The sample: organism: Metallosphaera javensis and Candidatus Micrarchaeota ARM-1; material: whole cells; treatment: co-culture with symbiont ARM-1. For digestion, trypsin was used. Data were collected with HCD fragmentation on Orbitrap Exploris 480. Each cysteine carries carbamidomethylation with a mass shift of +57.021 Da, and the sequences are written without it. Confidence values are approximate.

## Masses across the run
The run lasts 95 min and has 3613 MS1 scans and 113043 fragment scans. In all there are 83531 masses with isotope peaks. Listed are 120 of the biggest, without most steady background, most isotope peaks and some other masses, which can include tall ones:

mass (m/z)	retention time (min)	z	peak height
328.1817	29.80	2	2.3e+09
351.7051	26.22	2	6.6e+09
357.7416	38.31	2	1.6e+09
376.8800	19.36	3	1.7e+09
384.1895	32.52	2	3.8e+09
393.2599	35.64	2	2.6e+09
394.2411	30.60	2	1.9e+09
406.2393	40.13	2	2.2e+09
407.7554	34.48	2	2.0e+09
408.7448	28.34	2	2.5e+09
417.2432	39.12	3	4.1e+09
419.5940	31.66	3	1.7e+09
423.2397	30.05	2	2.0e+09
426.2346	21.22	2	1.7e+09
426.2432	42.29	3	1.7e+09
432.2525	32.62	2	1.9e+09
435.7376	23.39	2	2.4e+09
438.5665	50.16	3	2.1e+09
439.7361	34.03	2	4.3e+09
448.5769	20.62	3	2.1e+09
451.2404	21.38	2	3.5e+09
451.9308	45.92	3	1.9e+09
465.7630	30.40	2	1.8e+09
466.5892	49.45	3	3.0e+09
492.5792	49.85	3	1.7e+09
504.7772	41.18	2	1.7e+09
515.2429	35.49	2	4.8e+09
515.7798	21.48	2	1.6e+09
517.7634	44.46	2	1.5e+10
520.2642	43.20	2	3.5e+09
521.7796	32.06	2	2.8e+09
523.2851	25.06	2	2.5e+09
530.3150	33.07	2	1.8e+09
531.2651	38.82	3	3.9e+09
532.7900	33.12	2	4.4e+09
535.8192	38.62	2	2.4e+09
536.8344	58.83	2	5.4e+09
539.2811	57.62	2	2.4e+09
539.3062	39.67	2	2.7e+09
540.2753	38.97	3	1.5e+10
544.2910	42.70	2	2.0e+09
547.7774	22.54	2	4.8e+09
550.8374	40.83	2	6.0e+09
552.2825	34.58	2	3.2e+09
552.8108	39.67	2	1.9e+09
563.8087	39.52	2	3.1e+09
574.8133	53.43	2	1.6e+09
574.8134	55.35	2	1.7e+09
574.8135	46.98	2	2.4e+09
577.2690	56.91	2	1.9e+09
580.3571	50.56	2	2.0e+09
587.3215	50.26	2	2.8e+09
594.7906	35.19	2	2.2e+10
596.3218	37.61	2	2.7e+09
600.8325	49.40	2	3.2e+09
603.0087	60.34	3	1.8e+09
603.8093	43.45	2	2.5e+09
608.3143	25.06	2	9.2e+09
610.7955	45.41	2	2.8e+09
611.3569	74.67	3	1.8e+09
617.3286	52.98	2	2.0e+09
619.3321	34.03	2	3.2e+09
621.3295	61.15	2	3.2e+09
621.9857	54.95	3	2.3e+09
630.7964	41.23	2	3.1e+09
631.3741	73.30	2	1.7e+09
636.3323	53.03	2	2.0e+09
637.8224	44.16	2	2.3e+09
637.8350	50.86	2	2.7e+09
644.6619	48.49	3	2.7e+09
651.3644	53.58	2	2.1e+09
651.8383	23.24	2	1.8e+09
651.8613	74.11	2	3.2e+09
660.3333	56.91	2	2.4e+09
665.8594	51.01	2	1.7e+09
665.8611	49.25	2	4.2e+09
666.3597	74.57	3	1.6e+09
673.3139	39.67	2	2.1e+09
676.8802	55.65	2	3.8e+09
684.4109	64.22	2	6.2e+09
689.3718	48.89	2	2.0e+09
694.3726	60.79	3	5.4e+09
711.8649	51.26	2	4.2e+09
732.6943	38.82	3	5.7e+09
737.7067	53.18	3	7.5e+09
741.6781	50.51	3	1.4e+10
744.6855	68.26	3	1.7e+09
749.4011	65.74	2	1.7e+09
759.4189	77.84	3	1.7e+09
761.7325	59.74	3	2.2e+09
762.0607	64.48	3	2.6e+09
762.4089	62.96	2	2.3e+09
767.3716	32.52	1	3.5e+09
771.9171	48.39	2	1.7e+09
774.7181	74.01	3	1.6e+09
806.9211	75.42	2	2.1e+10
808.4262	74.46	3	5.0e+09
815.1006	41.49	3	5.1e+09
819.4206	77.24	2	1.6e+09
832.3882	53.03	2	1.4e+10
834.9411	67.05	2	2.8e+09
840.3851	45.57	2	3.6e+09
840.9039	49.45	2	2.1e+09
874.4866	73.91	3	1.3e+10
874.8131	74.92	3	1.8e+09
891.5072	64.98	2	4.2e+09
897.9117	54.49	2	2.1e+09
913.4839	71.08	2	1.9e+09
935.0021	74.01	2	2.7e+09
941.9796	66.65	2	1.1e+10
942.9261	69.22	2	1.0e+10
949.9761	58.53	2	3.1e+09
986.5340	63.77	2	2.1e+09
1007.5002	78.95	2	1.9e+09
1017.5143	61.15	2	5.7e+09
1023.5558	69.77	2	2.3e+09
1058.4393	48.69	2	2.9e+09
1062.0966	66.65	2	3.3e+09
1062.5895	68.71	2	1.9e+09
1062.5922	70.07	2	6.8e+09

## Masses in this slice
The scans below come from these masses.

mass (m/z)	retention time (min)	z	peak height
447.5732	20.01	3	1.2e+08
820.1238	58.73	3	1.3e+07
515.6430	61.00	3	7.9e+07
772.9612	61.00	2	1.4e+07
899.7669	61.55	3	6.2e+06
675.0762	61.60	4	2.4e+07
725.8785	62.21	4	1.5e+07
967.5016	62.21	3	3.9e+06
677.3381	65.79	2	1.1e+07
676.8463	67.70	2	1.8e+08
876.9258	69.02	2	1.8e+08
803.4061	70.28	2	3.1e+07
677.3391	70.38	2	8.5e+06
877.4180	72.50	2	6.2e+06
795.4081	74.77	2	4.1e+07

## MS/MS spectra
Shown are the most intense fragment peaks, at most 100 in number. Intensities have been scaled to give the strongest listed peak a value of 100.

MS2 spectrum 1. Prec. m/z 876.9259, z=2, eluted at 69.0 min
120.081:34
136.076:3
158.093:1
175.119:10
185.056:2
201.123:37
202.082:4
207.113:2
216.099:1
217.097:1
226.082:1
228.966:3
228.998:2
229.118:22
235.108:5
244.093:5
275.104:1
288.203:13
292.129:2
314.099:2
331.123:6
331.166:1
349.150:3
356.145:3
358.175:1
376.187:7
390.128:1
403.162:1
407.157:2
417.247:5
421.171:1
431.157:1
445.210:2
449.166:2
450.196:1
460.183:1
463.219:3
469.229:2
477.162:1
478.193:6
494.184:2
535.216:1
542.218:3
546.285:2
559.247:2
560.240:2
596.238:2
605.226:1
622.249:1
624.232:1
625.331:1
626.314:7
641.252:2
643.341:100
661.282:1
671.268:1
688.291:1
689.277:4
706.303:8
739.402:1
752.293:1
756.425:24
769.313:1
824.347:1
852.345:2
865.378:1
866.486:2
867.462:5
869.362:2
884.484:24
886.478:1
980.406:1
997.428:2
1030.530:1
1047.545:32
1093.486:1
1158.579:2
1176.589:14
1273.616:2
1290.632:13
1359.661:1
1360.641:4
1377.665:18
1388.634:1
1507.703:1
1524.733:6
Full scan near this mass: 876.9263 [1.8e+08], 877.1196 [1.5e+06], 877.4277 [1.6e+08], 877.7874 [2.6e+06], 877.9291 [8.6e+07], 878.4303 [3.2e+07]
Peaks accounted for: 175.119: y1 +R | 288.203: y2 +L | 417.247: y3 +E | 546.285: y4 +E | 643.341: y5 +P | 756.425: y6 +I | 884.484: y7 +Q | 1047.545: y8 +Y | 1176.589: y9 +E | 1290.632: y10 +N | 1377.665: y11 +S | 1524.733: y12 +F | 229.118: b2 +DI | 376.187: b3 +F | 463.219: b4 +S | 706.303: b6 +NE | 869.362: b7 +Y | 997.428: b8 +Q | 158.093: y1-NH3 | 625.331: y5-H2O | 626.314: y5-NH3 | 739.402: y6-NH3 | 867.462: y7-NH3 | 1030.530: y8-NH3 | 1158.579: y9-H2O | 1273.616: y10-NH3 | 1359.661: y11-H2O | 1360.641: y11-NH3 | 1507.703: y12-NH3 | 358.175: b3-H2O | 445.210: b4-H2O | 559.247: b5-H2O | 560.240: b5-NH3 | 688.291: b6-H2O | 689.277: b6-NH3 | 852.345: b7-NH3 | 980.406: b8-NH3 | 1093.486: b9-NH3 | 201.123: a2 | 202.082: int. SN | 207.113: int. FS-CO | 216.099: int. NE-CO | 217.097: int. FS-H2O | 226.082: int. NE-H2O | 235.108: int. FS | 244.093: int. NE | 292.129: int. YQ | 331.123: int. SNE | 349.150: int. FSN | 356.145: int. PEE | 403.162: int. EYQ-H2O | 407.157: int. NEY | 421.171: int. EYQ | 469.229: int. IPEE | 478.193: int. FSNE | 494.184: int. SNEY | 535.216: int. NEYQ | 120.081: imm. F | 136.076: imm. Y
Possible identities:
* DIFSNEYQIPEELR, probability 99%

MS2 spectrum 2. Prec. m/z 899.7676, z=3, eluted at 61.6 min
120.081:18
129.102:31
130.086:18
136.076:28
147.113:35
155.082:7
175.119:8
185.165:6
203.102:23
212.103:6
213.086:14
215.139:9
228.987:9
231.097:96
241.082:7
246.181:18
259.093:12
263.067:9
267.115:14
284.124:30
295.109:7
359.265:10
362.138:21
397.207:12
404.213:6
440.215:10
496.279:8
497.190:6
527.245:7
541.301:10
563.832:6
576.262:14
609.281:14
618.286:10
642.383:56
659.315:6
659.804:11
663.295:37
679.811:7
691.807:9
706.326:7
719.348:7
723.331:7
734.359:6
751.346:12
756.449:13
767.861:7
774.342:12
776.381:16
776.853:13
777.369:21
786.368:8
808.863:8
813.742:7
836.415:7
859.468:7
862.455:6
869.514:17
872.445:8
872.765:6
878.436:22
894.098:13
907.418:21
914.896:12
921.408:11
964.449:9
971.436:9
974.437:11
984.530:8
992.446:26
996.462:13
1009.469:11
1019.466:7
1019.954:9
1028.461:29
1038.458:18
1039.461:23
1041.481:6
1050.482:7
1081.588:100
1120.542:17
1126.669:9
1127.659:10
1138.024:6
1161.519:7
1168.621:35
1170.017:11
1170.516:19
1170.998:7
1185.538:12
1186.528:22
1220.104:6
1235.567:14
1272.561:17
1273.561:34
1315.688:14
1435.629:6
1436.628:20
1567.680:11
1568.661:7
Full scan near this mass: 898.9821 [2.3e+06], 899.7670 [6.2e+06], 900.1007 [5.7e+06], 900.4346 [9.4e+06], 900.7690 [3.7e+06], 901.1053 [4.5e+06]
Peaks accounted for: -
Possible identities: no peptide assigned

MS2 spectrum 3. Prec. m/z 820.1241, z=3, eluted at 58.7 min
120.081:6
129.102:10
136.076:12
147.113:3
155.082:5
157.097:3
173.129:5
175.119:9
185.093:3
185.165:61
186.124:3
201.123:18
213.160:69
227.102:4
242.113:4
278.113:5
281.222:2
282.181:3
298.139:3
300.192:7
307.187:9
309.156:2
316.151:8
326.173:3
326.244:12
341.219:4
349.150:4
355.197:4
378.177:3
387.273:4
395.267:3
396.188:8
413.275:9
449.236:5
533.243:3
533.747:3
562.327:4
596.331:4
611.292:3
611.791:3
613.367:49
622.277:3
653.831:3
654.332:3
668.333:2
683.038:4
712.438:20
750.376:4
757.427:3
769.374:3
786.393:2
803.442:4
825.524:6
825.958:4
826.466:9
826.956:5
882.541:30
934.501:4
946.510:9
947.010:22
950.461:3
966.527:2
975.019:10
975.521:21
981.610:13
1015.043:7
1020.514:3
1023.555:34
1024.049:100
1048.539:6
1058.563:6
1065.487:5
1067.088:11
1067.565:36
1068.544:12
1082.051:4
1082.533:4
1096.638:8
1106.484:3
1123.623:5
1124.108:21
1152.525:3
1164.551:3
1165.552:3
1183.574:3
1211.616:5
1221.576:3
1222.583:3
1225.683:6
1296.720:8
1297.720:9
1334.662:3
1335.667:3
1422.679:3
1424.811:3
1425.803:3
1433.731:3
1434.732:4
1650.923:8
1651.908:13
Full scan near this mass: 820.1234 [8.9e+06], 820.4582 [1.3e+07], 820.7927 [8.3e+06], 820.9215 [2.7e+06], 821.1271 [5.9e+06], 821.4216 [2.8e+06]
Peaks accounted for: 175.119: y1 +R | 387.273: y3 +VI | 613.367: y5 +PE | 307.187: y5(2+) | 712.438: y6 +V | 825.524: y7 +I | 882.541: y8 +G | 981.610: y9 +V | 1096.638: y10 +D | 1225.683: y11 +E | 1296.720: y12 +A | 1424.811: y13 +K | 1650.923: y15 +PE | 825.958: y15(2+) | 946.510: y18(2+) +PGS | 975.019: y19(2+) +G | 1023.555: y20(2+) +P | 213.160: b2 +IV | 326.244: b3 +I | 413.275: b4 +S | 1015.043: y20-NH3(2+) | 1058.563: y21-NH3(2+) | 395.267: b4-H2O | 185.165: a2 | 129.102: int. VG-CO | 155.082: int. PG | 157.097: int. VG | 173.129: int. IS-CO | 185.093: int. SP | 201.123: int. IS | 227.102: int. PE | 242.113: int. SPG | 282.181: int. VIS-H2O | 300.192: int. VIS | 309.156: int. PGPG | 326.173: int. VPE | 355.197: int. PEK | 396.188: int. PGPGS | 975.521: y19(2+) M+1 | 1297.720: y12 M+1 | 1425.803: y13 M+1
Possible identities:
* IVISPGPGSPEKAEDVGIVPEVIR, probability 99%

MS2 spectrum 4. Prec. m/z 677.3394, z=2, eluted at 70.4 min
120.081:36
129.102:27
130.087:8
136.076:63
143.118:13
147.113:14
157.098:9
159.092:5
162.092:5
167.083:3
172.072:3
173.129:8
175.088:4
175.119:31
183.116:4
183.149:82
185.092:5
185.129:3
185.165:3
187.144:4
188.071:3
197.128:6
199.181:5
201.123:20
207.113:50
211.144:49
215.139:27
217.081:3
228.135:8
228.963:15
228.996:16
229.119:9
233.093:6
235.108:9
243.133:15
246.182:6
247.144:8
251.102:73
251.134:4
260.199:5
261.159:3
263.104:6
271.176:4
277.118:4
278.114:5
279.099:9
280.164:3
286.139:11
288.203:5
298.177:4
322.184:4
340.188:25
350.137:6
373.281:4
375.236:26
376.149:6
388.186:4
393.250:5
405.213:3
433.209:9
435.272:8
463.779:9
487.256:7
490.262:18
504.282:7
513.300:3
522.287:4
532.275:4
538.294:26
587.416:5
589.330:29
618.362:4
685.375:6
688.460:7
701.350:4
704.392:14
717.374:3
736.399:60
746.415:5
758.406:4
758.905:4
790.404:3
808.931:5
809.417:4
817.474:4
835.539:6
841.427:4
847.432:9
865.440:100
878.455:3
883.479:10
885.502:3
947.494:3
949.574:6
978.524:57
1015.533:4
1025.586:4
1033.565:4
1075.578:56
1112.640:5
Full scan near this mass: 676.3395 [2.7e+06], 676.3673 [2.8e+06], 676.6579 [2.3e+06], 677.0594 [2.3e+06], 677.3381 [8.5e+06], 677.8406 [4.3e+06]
Peaks accounted for: 175.119: y1 +R | 288.203: y2 +I | 375.236: y3 +S | 490.262: y4 +N(+0.98) | 589.330: y5 +V | 736.399: y6 +F | 865.440: y7 +E | 978.524: y8 +L | 1075.578: y9 +P | 538.294: y9(2+) | 279.099: b2 +DY | 376.149: b3 +P | 271.176: y2-NH3 | 847.432: y7-H2O | 251.102: a2 | 173.129: int. SI-CO | 183.149: int. PL-CO | 201.123: int. SI | 211.144: int. PL | 215.139: int. LE-CO | 243.133: int. LE | 247.144: int. FV | 277.118: int. EF | 340.188: int. PLE | 487.256: int. PLEF | 701.350: int. PLEFVN(+0.98) | 120.081: imm. F | 136.076: imm. Y
Possible identities:
* DYPLEFVN(+0.98)SIR, probability 99%

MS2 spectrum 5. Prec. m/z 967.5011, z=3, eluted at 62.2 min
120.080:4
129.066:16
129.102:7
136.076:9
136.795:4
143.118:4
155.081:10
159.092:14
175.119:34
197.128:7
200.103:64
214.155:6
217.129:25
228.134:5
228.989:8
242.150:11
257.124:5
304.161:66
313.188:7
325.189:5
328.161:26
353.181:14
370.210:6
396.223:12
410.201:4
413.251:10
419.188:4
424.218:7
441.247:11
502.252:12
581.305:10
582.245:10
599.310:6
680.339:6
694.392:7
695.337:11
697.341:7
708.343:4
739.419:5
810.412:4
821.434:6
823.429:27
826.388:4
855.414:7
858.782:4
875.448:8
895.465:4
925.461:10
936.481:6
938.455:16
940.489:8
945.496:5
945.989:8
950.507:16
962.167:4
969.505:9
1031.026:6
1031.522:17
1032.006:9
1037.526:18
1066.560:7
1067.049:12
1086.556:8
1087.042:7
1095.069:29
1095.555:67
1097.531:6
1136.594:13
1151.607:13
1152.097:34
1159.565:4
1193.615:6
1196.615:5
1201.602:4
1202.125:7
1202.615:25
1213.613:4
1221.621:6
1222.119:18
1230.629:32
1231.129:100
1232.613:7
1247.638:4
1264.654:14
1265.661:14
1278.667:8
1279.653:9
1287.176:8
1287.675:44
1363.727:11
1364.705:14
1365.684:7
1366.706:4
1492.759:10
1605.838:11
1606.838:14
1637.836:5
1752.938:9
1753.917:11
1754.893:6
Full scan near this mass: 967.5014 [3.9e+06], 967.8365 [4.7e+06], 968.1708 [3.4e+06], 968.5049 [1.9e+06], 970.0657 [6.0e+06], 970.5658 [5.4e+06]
Peaks accounted for: 175.119: y1 +R | 304.161: y2 +E | 419.188: y3 +D | 582.245: y4 +Y | 695.337: y5 +I | 823.429: y6 +K | 938.455: y7 +D | 1037.526: y8 +V | 1136.594: y9 +V | 1264.654: y10 +Q | 1363.727: y11 +V | 1492.759: y12 +E | 1605.838: y13 +L | 1752.938: y14 +F | 945.496: y15(2+) +H | 1031.026: y17(2+) +GN | 1066.560: y18(2+) +A | 1095.069: y19(2+) +G | 1151.607: y20(2+) +L | 1202.125: y21(2+) +T | 1230.629: y22(2+) +G | 1287.176: y23(2+) +L | 129.066: b2 +GA | 200.103: b3 +A | 328.161: b4 +Q | 441.247: b5 +L | 599.310: b7 +GT | 1247.638: y10-NH3 | 936.481: y15-H2O(2+) | 1086.556: y19-NH3(2+) | 1193.615: y21-NH3(2+) | 1221.621: y22-H2O(2+) | 1222.119: y22-NH3(2+) | 1278.667: y23-NH3(2+) | 424.218: b5-NH3 | 581.305: b7-H2O | 694.392: b8-H2O | 810.412: b17-NH3(2+) | 413.251: a5 | 214.155: int. QL-CO | 228.134: int. VQ | 242.150: int. QL | 313.188: int. AQL | 370.210: int. AQLG | 120.080: imm. F | 136.076: imm. Y | 945.989: y15(2+) M+1 | 1265.661: y10 M+1 | 1606.838: y13 M+1
Possible identities:
* GAAQLGTLGAGNHFLEVQVVDKIYDER, probability 99%

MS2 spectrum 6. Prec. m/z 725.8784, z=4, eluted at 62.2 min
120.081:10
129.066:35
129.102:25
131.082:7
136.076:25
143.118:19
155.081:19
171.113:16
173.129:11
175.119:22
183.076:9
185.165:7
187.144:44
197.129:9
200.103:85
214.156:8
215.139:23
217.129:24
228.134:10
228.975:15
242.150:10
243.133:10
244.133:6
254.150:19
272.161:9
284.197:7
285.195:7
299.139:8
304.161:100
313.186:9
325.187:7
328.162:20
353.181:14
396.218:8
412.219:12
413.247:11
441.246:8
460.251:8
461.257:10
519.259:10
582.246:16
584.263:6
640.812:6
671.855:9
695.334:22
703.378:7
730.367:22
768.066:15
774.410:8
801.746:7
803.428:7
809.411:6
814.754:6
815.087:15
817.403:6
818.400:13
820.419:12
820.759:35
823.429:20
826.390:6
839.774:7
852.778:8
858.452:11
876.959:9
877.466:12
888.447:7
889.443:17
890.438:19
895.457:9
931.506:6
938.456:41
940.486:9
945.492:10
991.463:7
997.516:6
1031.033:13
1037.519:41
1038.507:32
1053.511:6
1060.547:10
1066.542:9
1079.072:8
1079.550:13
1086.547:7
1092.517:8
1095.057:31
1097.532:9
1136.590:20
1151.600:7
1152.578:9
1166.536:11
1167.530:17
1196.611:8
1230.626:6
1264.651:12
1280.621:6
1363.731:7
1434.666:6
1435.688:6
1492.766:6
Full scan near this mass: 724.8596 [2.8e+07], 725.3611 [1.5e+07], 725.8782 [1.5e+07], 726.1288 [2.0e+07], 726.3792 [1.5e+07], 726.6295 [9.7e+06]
The same neutral mass as scan 5, at another charge and at about the same time. Shared peaks include scan 5's y11, y12, y15(2+), y17(2+), y18(2+), y19(2+), y20(2+) and y22(2+).
Peaks accounted for: 175.119: y1 +R | 304.161: y2 +E | 582.246: y4 +YD | 695.334: y5 +I | 823.429: y6 +K | 412.219: y6(2+) | 938.456: y7 +D | 1037.519: y8 +V | 519.259: y8(2+) | 1136.590: y9 +V | 1264.651: y10 +Q | 1363.731: y11 +V | 1492.766: y12 +E | 803.428: y13(2+) +L | 876.959: y14(2+) +F | 945.492: y15(2+) +H | 1031.033: y17(2+) +GN | 1066.542: y18(2+) +A | 1095.057: y19(2+) +G | 730.367: y19(3+) | 1151.600: y20(2+) +L | 768.066: y20(3+) | 801.746: y21(3+) +T | 1230.626: y22(2+) +G | 820.759: y22(3+) | 858.452: y23(3+) +L | 129.066: b2 +GA | 200.103: b3 +A | 328.162: b4 +Q | 441.246: b5 +L | 1086.547: y19-NH3(2+) | 413.247: a5 | 143.118: int. LG-CO | 171.113: int. LG | 187.144: int. TL-CO | 197.129: int. TL-H2O | 214.156: int. QL-CO | 215.139: int. TL | 228.134: int. VQ | 242.150: int. QL | 243.133: int. LE | 254.150: int. LGT-H2O | 272.161: int. LGT | 313.186: int. AQL | 120.081: imm. F | 136.076: imm. Y | 877.466: y14(2+) M+1
Possible identities:
* GAAQLGTLGAGNHFLEVQVVDKIYDER, probability 99%

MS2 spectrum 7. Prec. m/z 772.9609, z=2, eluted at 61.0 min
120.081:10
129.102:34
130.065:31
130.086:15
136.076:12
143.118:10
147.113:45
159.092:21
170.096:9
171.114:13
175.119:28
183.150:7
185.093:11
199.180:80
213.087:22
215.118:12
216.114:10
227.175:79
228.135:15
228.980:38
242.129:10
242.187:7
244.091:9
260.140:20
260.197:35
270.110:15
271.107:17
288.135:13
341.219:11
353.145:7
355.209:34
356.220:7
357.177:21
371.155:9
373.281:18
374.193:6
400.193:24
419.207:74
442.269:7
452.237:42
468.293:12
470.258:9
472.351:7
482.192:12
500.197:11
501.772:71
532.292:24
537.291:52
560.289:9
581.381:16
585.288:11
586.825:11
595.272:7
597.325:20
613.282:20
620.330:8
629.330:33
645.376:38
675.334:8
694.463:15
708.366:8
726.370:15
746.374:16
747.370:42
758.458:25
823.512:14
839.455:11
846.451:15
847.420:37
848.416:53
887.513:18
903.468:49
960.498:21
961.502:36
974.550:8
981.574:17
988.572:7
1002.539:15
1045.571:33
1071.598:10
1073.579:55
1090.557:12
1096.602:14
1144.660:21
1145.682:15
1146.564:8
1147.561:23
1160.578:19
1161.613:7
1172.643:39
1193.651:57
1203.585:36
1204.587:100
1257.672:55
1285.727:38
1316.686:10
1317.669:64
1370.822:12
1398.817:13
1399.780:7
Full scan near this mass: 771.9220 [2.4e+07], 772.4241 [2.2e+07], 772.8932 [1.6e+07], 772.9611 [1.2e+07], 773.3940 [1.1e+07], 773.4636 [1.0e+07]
Peaks accounted for: 147.113: y1 +K | 260.197: y2 +L | 373.281: y3 +L | 472.351: y4 +V | 400.193: b4 | 374.193: b7(2+) +YAI | 846.451: b8 +V | 903.468: b9 +G | 452.237: b9(2+) | 1002.539: b10 +V | 501.772: b10(2+) | 1073.579: b11 +A | 537.291: b11(2+) | 1172.643: b12 +V | 586.825: b12(2+) | 1285.727: b13 +L | 1398.817: b14 +L | 129.102: y1-H2O | 130.086: y1-NH3 | 242.187: y2-H2O | 1370.822: a14 | 228.135: int. GVA | 244.091: int. AGD | 341.219: int. AIVG | 136.076: imm. Y
Possible identities:
* RAGDYAIVGVAVLLK, probability 99%
Looks chimeric with: LLLGGEITAEELER, 2+, precursor 771.92. Ions: 175.119: y1 | 227.175: b2 | 675.334: y5 | 746.374: y6 | 847.420: y7 | 960.498: y8 | 1146.564: y10 | 1203.585: y11

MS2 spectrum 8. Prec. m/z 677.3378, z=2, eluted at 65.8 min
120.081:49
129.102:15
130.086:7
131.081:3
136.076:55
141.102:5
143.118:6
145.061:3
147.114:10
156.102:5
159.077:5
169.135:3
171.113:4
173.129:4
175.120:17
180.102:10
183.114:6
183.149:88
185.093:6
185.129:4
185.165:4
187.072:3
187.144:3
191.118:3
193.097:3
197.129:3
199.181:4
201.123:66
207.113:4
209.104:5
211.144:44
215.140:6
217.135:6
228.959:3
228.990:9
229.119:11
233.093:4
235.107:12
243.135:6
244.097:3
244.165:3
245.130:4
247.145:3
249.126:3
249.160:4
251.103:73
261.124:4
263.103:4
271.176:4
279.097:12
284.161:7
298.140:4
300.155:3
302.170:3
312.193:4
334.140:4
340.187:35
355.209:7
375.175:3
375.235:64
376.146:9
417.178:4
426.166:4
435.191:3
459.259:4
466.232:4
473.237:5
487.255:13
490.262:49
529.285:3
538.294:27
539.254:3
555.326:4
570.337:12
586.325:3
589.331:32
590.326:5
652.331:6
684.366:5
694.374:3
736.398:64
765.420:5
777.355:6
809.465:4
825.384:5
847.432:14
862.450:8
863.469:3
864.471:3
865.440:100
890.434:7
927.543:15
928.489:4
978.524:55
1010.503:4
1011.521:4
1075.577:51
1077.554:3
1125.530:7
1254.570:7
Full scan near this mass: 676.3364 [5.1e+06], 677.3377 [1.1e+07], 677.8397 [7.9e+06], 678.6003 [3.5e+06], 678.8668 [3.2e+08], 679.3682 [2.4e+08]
The same precursor as scan 4, but 5 min earlier. The peaks in common include that scan's y3, y4, y5, y6, y7, y8, y9 and y9(2+).
Peaks accounted for: 175.120: y1 +R | 375.235: y3 +SI | 490.262: y4 +N(+0.98) | 589.331: y5 +V | 736.398: y6 +F | 865.440: y7 +E | 978.524: y8 +L | 1075.577: y9 +P | 538.294: y9(2+) | 279.097: b2 +DY | 376.146: b3 +P | 271.176: y2-NH3 | 473.237: y4-NH3 | 847.432: y7-H2O | 529.285: y9-H2O(2+) | 251.103: a2 | 173.129: int. SI-CO | 183.114: int. SI-H2O | 183.149: int. PL-CO | 201.123: int. SI | 211.144: int. PL | 215.140: int. LE-CO | 243.135: int. LE | 247.145: int. FV | 261.124: int. YP | 340.187: int. PLE | 487.255: int. PLEF | 586.325: int. PLEFV | 120.081: imm. F | 136.076: imm. Y
Possible identities:
* DYPLEFVN(+0.98)SIR, probability 99%

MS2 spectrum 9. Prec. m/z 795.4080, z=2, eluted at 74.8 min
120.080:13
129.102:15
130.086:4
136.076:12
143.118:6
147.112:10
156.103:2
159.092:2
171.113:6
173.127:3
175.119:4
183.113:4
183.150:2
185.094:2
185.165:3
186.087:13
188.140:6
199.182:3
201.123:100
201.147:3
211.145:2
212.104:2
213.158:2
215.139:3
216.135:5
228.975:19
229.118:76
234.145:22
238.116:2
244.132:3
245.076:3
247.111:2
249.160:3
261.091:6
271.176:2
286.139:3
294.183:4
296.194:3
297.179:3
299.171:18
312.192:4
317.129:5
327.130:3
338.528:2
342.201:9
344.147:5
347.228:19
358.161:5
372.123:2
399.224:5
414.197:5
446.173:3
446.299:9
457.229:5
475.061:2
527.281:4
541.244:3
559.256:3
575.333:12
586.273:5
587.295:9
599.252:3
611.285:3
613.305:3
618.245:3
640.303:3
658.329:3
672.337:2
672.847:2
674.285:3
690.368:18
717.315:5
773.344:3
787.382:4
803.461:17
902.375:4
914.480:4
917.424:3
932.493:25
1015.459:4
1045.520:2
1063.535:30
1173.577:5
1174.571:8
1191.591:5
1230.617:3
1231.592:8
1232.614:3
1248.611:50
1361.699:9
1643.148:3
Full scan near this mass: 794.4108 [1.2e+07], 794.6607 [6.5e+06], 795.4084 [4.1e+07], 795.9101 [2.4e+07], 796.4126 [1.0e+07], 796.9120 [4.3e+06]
Peaks accounted for: 147.112: y1 +K | 234.145: y2 +S | 347.228: y3 +L | 446.299: y4 +V | 575.333: y5 +E | 690.368: y6 +D | 932.493: y8 +EL | 1063.535: y9 +M | 1191.591: y10 +Q | 1248.611: y11 +G | 1361.699: y12 +I | 229.118: b2 +DI | 342.201: b3 +I | 399.224: b4 +G | 527.281: b5 +Q | 658.329: b6 +M | 129.102: y1-H2O | 130.086: y1-NH3 | 216.135: y2-H2O | 914.480: y8-H2O | 1045.520: y9-H2O | 1173.577: y10-H2O | 1174.571: y10-NH3 | 587.295: y10-H2O(2+) | 1230.617: y11-H2O | 1231.592: y11-NH3 | 672.847: y12-NH3(2+) | 201.123: a2 | 143.118: int. IG-CO | 171.113: int. IG | 185.165: int. VL-CO | 186.087: int. GQ | 213.158: int. VL | 245.076: int. DE | 261.091: int. ME | 299.171: int. IGQ | 317.129: int. GQM | 344.147: int. DEV | 358.161: int. ELD | 446.173: int. GQME | 457.229: int. LDEV
Possible identities:
* DIIGQMELDEVLSK, probability 99%

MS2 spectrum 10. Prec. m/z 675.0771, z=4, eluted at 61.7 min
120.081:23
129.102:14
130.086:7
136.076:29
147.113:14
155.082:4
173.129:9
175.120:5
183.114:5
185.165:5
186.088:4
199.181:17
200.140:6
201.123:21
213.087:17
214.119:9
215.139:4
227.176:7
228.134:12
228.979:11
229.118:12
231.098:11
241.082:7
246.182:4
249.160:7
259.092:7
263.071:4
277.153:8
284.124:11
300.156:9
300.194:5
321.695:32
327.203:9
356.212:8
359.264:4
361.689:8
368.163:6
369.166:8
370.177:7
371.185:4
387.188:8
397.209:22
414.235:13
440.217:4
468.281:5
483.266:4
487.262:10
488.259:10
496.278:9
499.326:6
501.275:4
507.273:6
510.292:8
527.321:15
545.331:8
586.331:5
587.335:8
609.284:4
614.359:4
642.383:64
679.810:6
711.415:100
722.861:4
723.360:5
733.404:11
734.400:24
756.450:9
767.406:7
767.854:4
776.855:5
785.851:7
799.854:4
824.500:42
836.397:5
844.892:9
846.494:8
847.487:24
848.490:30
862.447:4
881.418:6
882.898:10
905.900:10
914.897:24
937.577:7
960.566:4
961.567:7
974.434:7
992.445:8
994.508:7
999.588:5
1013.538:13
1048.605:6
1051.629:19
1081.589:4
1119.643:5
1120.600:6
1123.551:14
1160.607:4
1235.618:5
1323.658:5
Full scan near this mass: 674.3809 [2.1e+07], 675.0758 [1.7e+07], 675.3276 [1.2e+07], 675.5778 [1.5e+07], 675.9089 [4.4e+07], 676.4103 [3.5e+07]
Peaks accounted for: 147.113: y1 +K | 246.182: y2 +V | 359.264: y3 +L | 545.331: y5 +GE | 642.383: y6 +P | 321.695: y6(2+) | 1081.589: y10 | 259.092: b2 +EE | 992.445: b8 | 914.897: b15(2+) | 129.102: y1-H2O | 130.086: y1-NH3 | 527.321: y5-H2O | 722.861: y13-H2O(2+) | 723.360: y13-NH3(2+) | 241.082: b2-H2O | 974.434: b8-H2O | 609.284: b10-H2O(2+) | 799.854: b13-H2O(2+) | 231.098: a2 | 284.124: int. PGE | 300.156: int. GEL | 397.209: int. PGEL | 440.217: int. PDLN | 496.278: int. PGELV | 120.081: imm. F
Possible identities:
* EEPFK(+27.99)DFAKDM(+15.99)FSPDLNPGELVK, probability 25%

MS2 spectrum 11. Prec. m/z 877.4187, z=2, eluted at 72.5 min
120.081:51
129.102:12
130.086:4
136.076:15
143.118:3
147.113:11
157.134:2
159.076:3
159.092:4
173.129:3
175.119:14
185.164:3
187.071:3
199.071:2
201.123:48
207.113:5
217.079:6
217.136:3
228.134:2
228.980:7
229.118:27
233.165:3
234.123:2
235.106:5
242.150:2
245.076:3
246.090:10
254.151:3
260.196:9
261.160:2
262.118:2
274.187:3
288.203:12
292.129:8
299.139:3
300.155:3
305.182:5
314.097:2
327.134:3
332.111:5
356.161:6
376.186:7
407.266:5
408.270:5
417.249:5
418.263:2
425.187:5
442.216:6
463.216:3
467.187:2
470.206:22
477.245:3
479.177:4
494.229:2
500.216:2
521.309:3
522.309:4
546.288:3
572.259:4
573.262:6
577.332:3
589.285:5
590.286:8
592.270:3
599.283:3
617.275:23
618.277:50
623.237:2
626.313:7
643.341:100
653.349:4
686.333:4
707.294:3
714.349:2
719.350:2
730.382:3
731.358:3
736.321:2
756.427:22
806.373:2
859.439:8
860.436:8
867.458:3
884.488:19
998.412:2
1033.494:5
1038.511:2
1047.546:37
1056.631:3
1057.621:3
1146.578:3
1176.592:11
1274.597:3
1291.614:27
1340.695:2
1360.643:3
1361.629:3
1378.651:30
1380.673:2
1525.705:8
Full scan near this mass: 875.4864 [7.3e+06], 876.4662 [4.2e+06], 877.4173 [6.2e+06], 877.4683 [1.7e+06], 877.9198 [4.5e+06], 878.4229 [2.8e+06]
Relative to scan 1, this peptide measures about 0.99 Da heavier. Shared peaks include scan 1's y2, y3, y4, y5, y6, y7, y8 and y9. Shifted by that mass: scan 1's b6 to 707.294, b8 to 998.412, y10 to 1291.614, y11 to 1378.651, y12 to 1525.705.
Peaks accounted for: 175.119: y1 +R | 288.203: y2 +L | 417.249: y3 +E | 546.288: y4 +E | 643.341: y5 +P | 756.427: y6 +I | 884.488: y7 +Q | 1047.546: y8 +Y | 1176.592: y9 +E | 1291.614: y10 +N(+0.98) | 1378.651: y11 +S | 1525.705: y12 +F | 229.118: b2 +DI | 376.186: b3 +F | 463.216: b4 +S | 707.294: b6 +N(+0.98)E | 998.412: b8 +YQ | 626.313: y5-NH3 | 867.458: y7-NH3 | 1274.597: y10-NH3 | 1360.643: y11-H2O | 1361.629: y11-NH3 | 201.123: a2 | 207.113: int. FS-CO | 233.165: int. IF-CO | 235.106: int. FS | 242.150: int. QI | 245.076: int. N(+0.98)E | 261.160: int. IF | 292.129: int. YQ | 314.097: int. SN(+0.98)E-H2O | 332.111: int. SN(+0.98)E | 479.177: int. FSN(+0.98)E | 120.081: imm. F | 136.076: imm. Y
Possible identities:
* DIFSN(+0.98)EYQIPEELR, probability 99%

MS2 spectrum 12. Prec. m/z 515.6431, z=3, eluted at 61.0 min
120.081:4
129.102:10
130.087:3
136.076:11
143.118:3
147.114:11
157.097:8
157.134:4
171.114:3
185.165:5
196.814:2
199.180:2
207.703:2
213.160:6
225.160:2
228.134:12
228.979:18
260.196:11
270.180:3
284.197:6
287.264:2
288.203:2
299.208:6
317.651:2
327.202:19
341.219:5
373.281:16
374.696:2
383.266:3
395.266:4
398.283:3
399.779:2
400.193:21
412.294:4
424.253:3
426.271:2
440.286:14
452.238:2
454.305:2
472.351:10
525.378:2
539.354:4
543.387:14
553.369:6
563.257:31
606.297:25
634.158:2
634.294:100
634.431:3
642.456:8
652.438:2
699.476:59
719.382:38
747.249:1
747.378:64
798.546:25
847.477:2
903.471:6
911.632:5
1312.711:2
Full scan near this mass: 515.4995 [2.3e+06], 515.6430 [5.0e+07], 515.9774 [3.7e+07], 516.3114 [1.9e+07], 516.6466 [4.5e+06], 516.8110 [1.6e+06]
The same neutral mass as scan 7, in a different charge state and at about the same time. The peaks in common include that scan's b4, b9, b9(2+), y1, y2, y3 and y4.
Peaks accounted for: 147.114: y1 +K | 260.196: y2 +L | 373.281: y3 +L | 472.351: y4 +V | 543.387: y5 +A | 642.456: y6 +V | 699.476: y7 +G | 798.546: y8 +V | 399.779: y8(2+) | 911.632: y9 +I | 400.193: b4 | 563.257: b5 +Y | 634.294: b6 +A | 317.651: b6(2+) | 747.378: b7 +I | 903.471: b9 +VG | 452.238: b9(2+) | 129.102: y1-H2O | 130.087: y1-NH3 | 606.297: a6 | 719.382: a7 | 143.118: int. VA-CO | 157.097: int. VG | 171.114: int. VA | 185.165: int. IV-CO | 213.160: int. IV | 228.134: int. GVA | 270.180: int. IVG | 284.197: int. AIV | 327.202: int. VGVA | 341.219: int. AIVG | 383.266: int. VAVL | 136.076: imm. Y
Possible identities:
* RAGDYAIVGVAVLLK, probability 99%

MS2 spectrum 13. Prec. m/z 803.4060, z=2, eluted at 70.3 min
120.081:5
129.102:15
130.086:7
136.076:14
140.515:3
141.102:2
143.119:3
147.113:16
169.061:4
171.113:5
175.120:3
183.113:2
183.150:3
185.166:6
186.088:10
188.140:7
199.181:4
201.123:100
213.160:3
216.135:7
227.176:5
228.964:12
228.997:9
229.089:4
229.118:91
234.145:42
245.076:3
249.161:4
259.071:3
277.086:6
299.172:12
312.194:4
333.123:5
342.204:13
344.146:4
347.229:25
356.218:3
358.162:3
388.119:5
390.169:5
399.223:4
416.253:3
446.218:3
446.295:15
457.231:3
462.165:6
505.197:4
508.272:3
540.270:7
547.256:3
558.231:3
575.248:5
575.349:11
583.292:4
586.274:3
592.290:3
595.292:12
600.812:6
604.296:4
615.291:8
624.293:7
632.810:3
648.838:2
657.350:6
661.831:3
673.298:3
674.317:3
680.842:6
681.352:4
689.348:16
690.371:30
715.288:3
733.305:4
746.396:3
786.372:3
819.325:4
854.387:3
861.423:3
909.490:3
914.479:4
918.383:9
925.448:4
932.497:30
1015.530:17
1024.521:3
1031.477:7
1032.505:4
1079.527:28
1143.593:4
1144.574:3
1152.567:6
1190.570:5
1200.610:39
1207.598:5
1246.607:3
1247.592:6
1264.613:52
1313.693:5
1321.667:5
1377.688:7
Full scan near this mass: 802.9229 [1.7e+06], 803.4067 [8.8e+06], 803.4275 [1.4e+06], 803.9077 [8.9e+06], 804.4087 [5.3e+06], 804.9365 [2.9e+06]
Relative to scan 9, the neutral mass is about 16.00 Da heavier. Recurring here: that scan's b3, b4, y1, y2, y3, y4, y6 and y8. Shifted by that mass: scan 9's b6 to 674.317, y9 to 1079.527, y10 to 1207.598, y11 to 1264.613, y12 to 1377.688.
Peaks accounted for: 147.113: y1 +K | 234.145: y2 +S | 347.229: y3 +L | 446.295: y4 +V | 575.349: y5 +E | 690.371: y6 +D | 932.497: y8 +EL | 1079.527: y9 +M(+15.99) | 540.270: y9(2+) | 1207.598: y10 +Q | 604.296: y10(2+) | 1264.613: y11 +G | 632.810: y11(2+) | 1377.688: y12 +I | 689.348: y12(2+) | 229.118: b2 +DI | 342.204: b3 +I | 399.223: b4 +G | 674.317: b6 +QM(+15.99) | 1031.477: b9 +ELD | 129.102: y1-H2O | 130.086: y1-NH3 | 216.135: y2-H2O | 914.479: y8-H2O | 1015.530: y9-CH4SO | 508.272: y9-CH4SO(2+) | 1143.593: y10-CH4SO | 1190.570: y10-NH3 | 595.292: y10-H2O(2+) | 1200.610: y11-CH4SO | 1246.607: y11-H2O | 1247.592: y11-NH3 | 600.812: y11-CH4SO(2+) | 624.293: y11-NH3(2+) | 1313.693: y12-CH4SO | 657.350: y12-CH4SO(2+) | 680.842: y12-NH3(2+) | 201.123: a2 | 143.119: int. IG-CO | 171.113: int. IG | 185.166: int. VL-CO | 186.088: int. GQ | 199.181: int. II-CO | 213.160: int. VL | 227.176: int. II | 245.076: int. DE | 277.086: int. M(+15.99)E | 299.172: int. IGQ | 333.123: int. GQM(+15.99) | 344.146: int. DEV | 358.162: int. ELD | 390.169: int. M(+15.99)EL | 457.231: int. LDEV | 462.165: int. GQM(+15.99)E | 505.197: int. M(+15.99)ELD
Possible identities:
* DIIGQM(+15.99)ELDEVLSK, probability 99%

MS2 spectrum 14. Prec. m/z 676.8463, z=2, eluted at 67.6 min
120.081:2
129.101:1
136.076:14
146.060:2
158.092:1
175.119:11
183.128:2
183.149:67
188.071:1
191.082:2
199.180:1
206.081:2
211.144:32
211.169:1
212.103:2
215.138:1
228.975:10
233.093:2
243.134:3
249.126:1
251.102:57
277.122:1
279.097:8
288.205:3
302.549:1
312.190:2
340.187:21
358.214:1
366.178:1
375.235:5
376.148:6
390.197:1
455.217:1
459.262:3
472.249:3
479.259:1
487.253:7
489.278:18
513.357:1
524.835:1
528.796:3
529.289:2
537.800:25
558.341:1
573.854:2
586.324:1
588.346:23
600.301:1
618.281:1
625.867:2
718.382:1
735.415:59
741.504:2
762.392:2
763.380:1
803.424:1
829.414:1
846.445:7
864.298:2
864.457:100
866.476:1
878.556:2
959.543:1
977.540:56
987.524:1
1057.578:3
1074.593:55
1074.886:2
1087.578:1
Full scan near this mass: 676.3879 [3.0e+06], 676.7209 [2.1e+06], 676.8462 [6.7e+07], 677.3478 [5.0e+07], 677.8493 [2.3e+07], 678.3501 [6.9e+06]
Compared with scan 8, this peptide measures about 0.98 Da lighter. The peaks in common include scan 8's b2, b3, y1 and y3. Shifted by that mass: scan 8's y4 to 489.278, y5 to 588.346, y6 to 735.415, y7 to 864.457, y8 to 977.540.
Peaks accounted for: 175.119: y1 +R | 288.205: y2 +I | 375.235: y3 +S | 489.278: y4 +N | 588.346: y5 +V | 735.415: y6 +F | 864.457: y7 +E | 977.540: y8 +L | 1074.593: y9 +P | 537.800: y9(2+) | 279.097: b2 +DY | 376.148: b3 +P | 618.281: b5 +LE | 158.092: y1-NH3 | 472.249: y4-NH3 | 718.382: y6-NH3 | 846.445: y7-H2O | 528.796: y9-H2O(2+) | 529.289: y9-NH3(2+) | 251.102: a2 | 183.149: int. PL-CO | 211.144: int. PL | 215.138: int. LE-CO | 243.134: int. LE | 340.187: int. PLE | 487.253: int. PLEF | 586.324: int. PLEFV | 120.081: imm. F | 136.076: imm. Y
Possible identities:
* DYPLEFVNSIR, probability 99%

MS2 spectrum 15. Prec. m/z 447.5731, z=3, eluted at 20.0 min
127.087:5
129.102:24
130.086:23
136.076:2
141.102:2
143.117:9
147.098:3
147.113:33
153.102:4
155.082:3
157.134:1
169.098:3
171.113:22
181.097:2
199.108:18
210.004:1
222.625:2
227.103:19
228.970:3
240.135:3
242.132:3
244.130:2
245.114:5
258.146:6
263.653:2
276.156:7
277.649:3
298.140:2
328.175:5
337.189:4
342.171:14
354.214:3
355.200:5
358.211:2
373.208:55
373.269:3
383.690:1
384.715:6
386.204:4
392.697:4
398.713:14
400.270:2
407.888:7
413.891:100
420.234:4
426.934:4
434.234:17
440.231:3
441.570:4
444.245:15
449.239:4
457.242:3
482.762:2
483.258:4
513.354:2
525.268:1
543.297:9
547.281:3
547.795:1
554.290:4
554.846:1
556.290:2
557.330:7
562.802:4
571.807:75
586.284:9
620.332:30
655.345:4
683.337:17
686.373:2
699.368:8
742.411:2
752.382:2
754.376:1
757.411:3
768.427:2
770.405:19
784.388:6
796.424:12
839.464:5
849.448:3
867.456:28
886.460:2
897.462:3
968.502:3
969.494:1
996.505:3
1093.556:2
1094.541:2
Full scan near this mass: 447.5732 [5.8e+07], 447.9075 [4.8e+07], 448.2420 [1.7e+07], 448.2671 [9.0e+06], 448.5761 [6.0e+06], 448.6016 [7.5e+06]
Peaks accounted for: 147.113: y1 +K | 276.156: y2 +E | 373.208: y3 +P | 444.245: y4 +A | 222.625: y4(2+) | 557.330: y5 +L | 686.373: y6 +E | 757.411: y7 +A | 886.460: y8 +E | 543.297: y10(2+) +GK(+14.02) | 571.807: y11(2+) +G | 620.332: y12(2+) +P | 413.891: y12(3+) | 199.108: b2 +TP | 655.345: b7 | 328.175: b7(2+) | 784.388: b8 +E | 392.697: b8(2+) | 897.462: b9 +L | 449.239: b9(2+) | 968.502: b10 +A | 129.102: y1-H2O | 130.086: y1-NH3 | 258.146: y2-H2O | 355.200: y3-H2O | 562.802: y11-H2O(2+) | 181.097: b2-H2O | 383.690: b8-H2O(2+) | 440.231: b9-H2O(2+) | 171.113: a2 | 441.570: parent-H2O(3+) | 127.087: int. PG-CO | 141.102: int. AP-CO | 155.082: int. PG | 169.098: int. AP | 227.103: int. PE | 298.140: int. APE | 354.214: int. PGGK(+14.02) | 386.204: int. GGK(+14.02)E | 483.258: int. PGGK(+14.02)E | 554.290: int. PGGK(+14.02)EA
Possible identities:
* TPGGK(+14.02)EAELAPEK, probability 80%
* TPGGKE(+14.02)AELAPEK, probability 5%

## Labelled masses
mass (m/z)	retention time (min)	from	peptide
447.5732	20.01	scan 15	TPGGK(+14.02)EAELAPEK (site uncertain)
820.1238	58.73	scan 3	IVISPGPGSPEKAEDVGIVPEVIR
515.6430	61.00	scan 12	RAGDYAIVGVAVLLK
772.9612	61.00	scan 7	RAGDYAIVGVAVLLK
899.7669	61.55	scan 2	unlabelled
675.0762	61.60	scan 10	EEPFK(+27.99)DFAKDM(+15.99)FSPDLNPGELVK (only a guess)
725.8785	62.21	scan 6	GAAQLGTLGAGNHFLEVQVVDKIYDER
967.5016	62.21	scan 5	GAAQLGTLGAGNHFLEVQVVDKIYDER
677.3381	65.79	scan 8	DYPLEFVN(+0.98)SIR
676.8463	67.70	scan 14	DYPLEFVNSIR
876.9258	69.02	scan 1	DIFSNEYQIPEELR
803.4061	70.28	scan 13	DIIGQM(+15.99)ELDEVLSK
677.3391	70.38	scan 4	DYPLEFVN(+0.98)SIR
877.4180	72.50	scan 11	DIFSN(+0.98)EYQIPEELR
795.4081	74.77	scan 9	DIIGQMELDEVLSK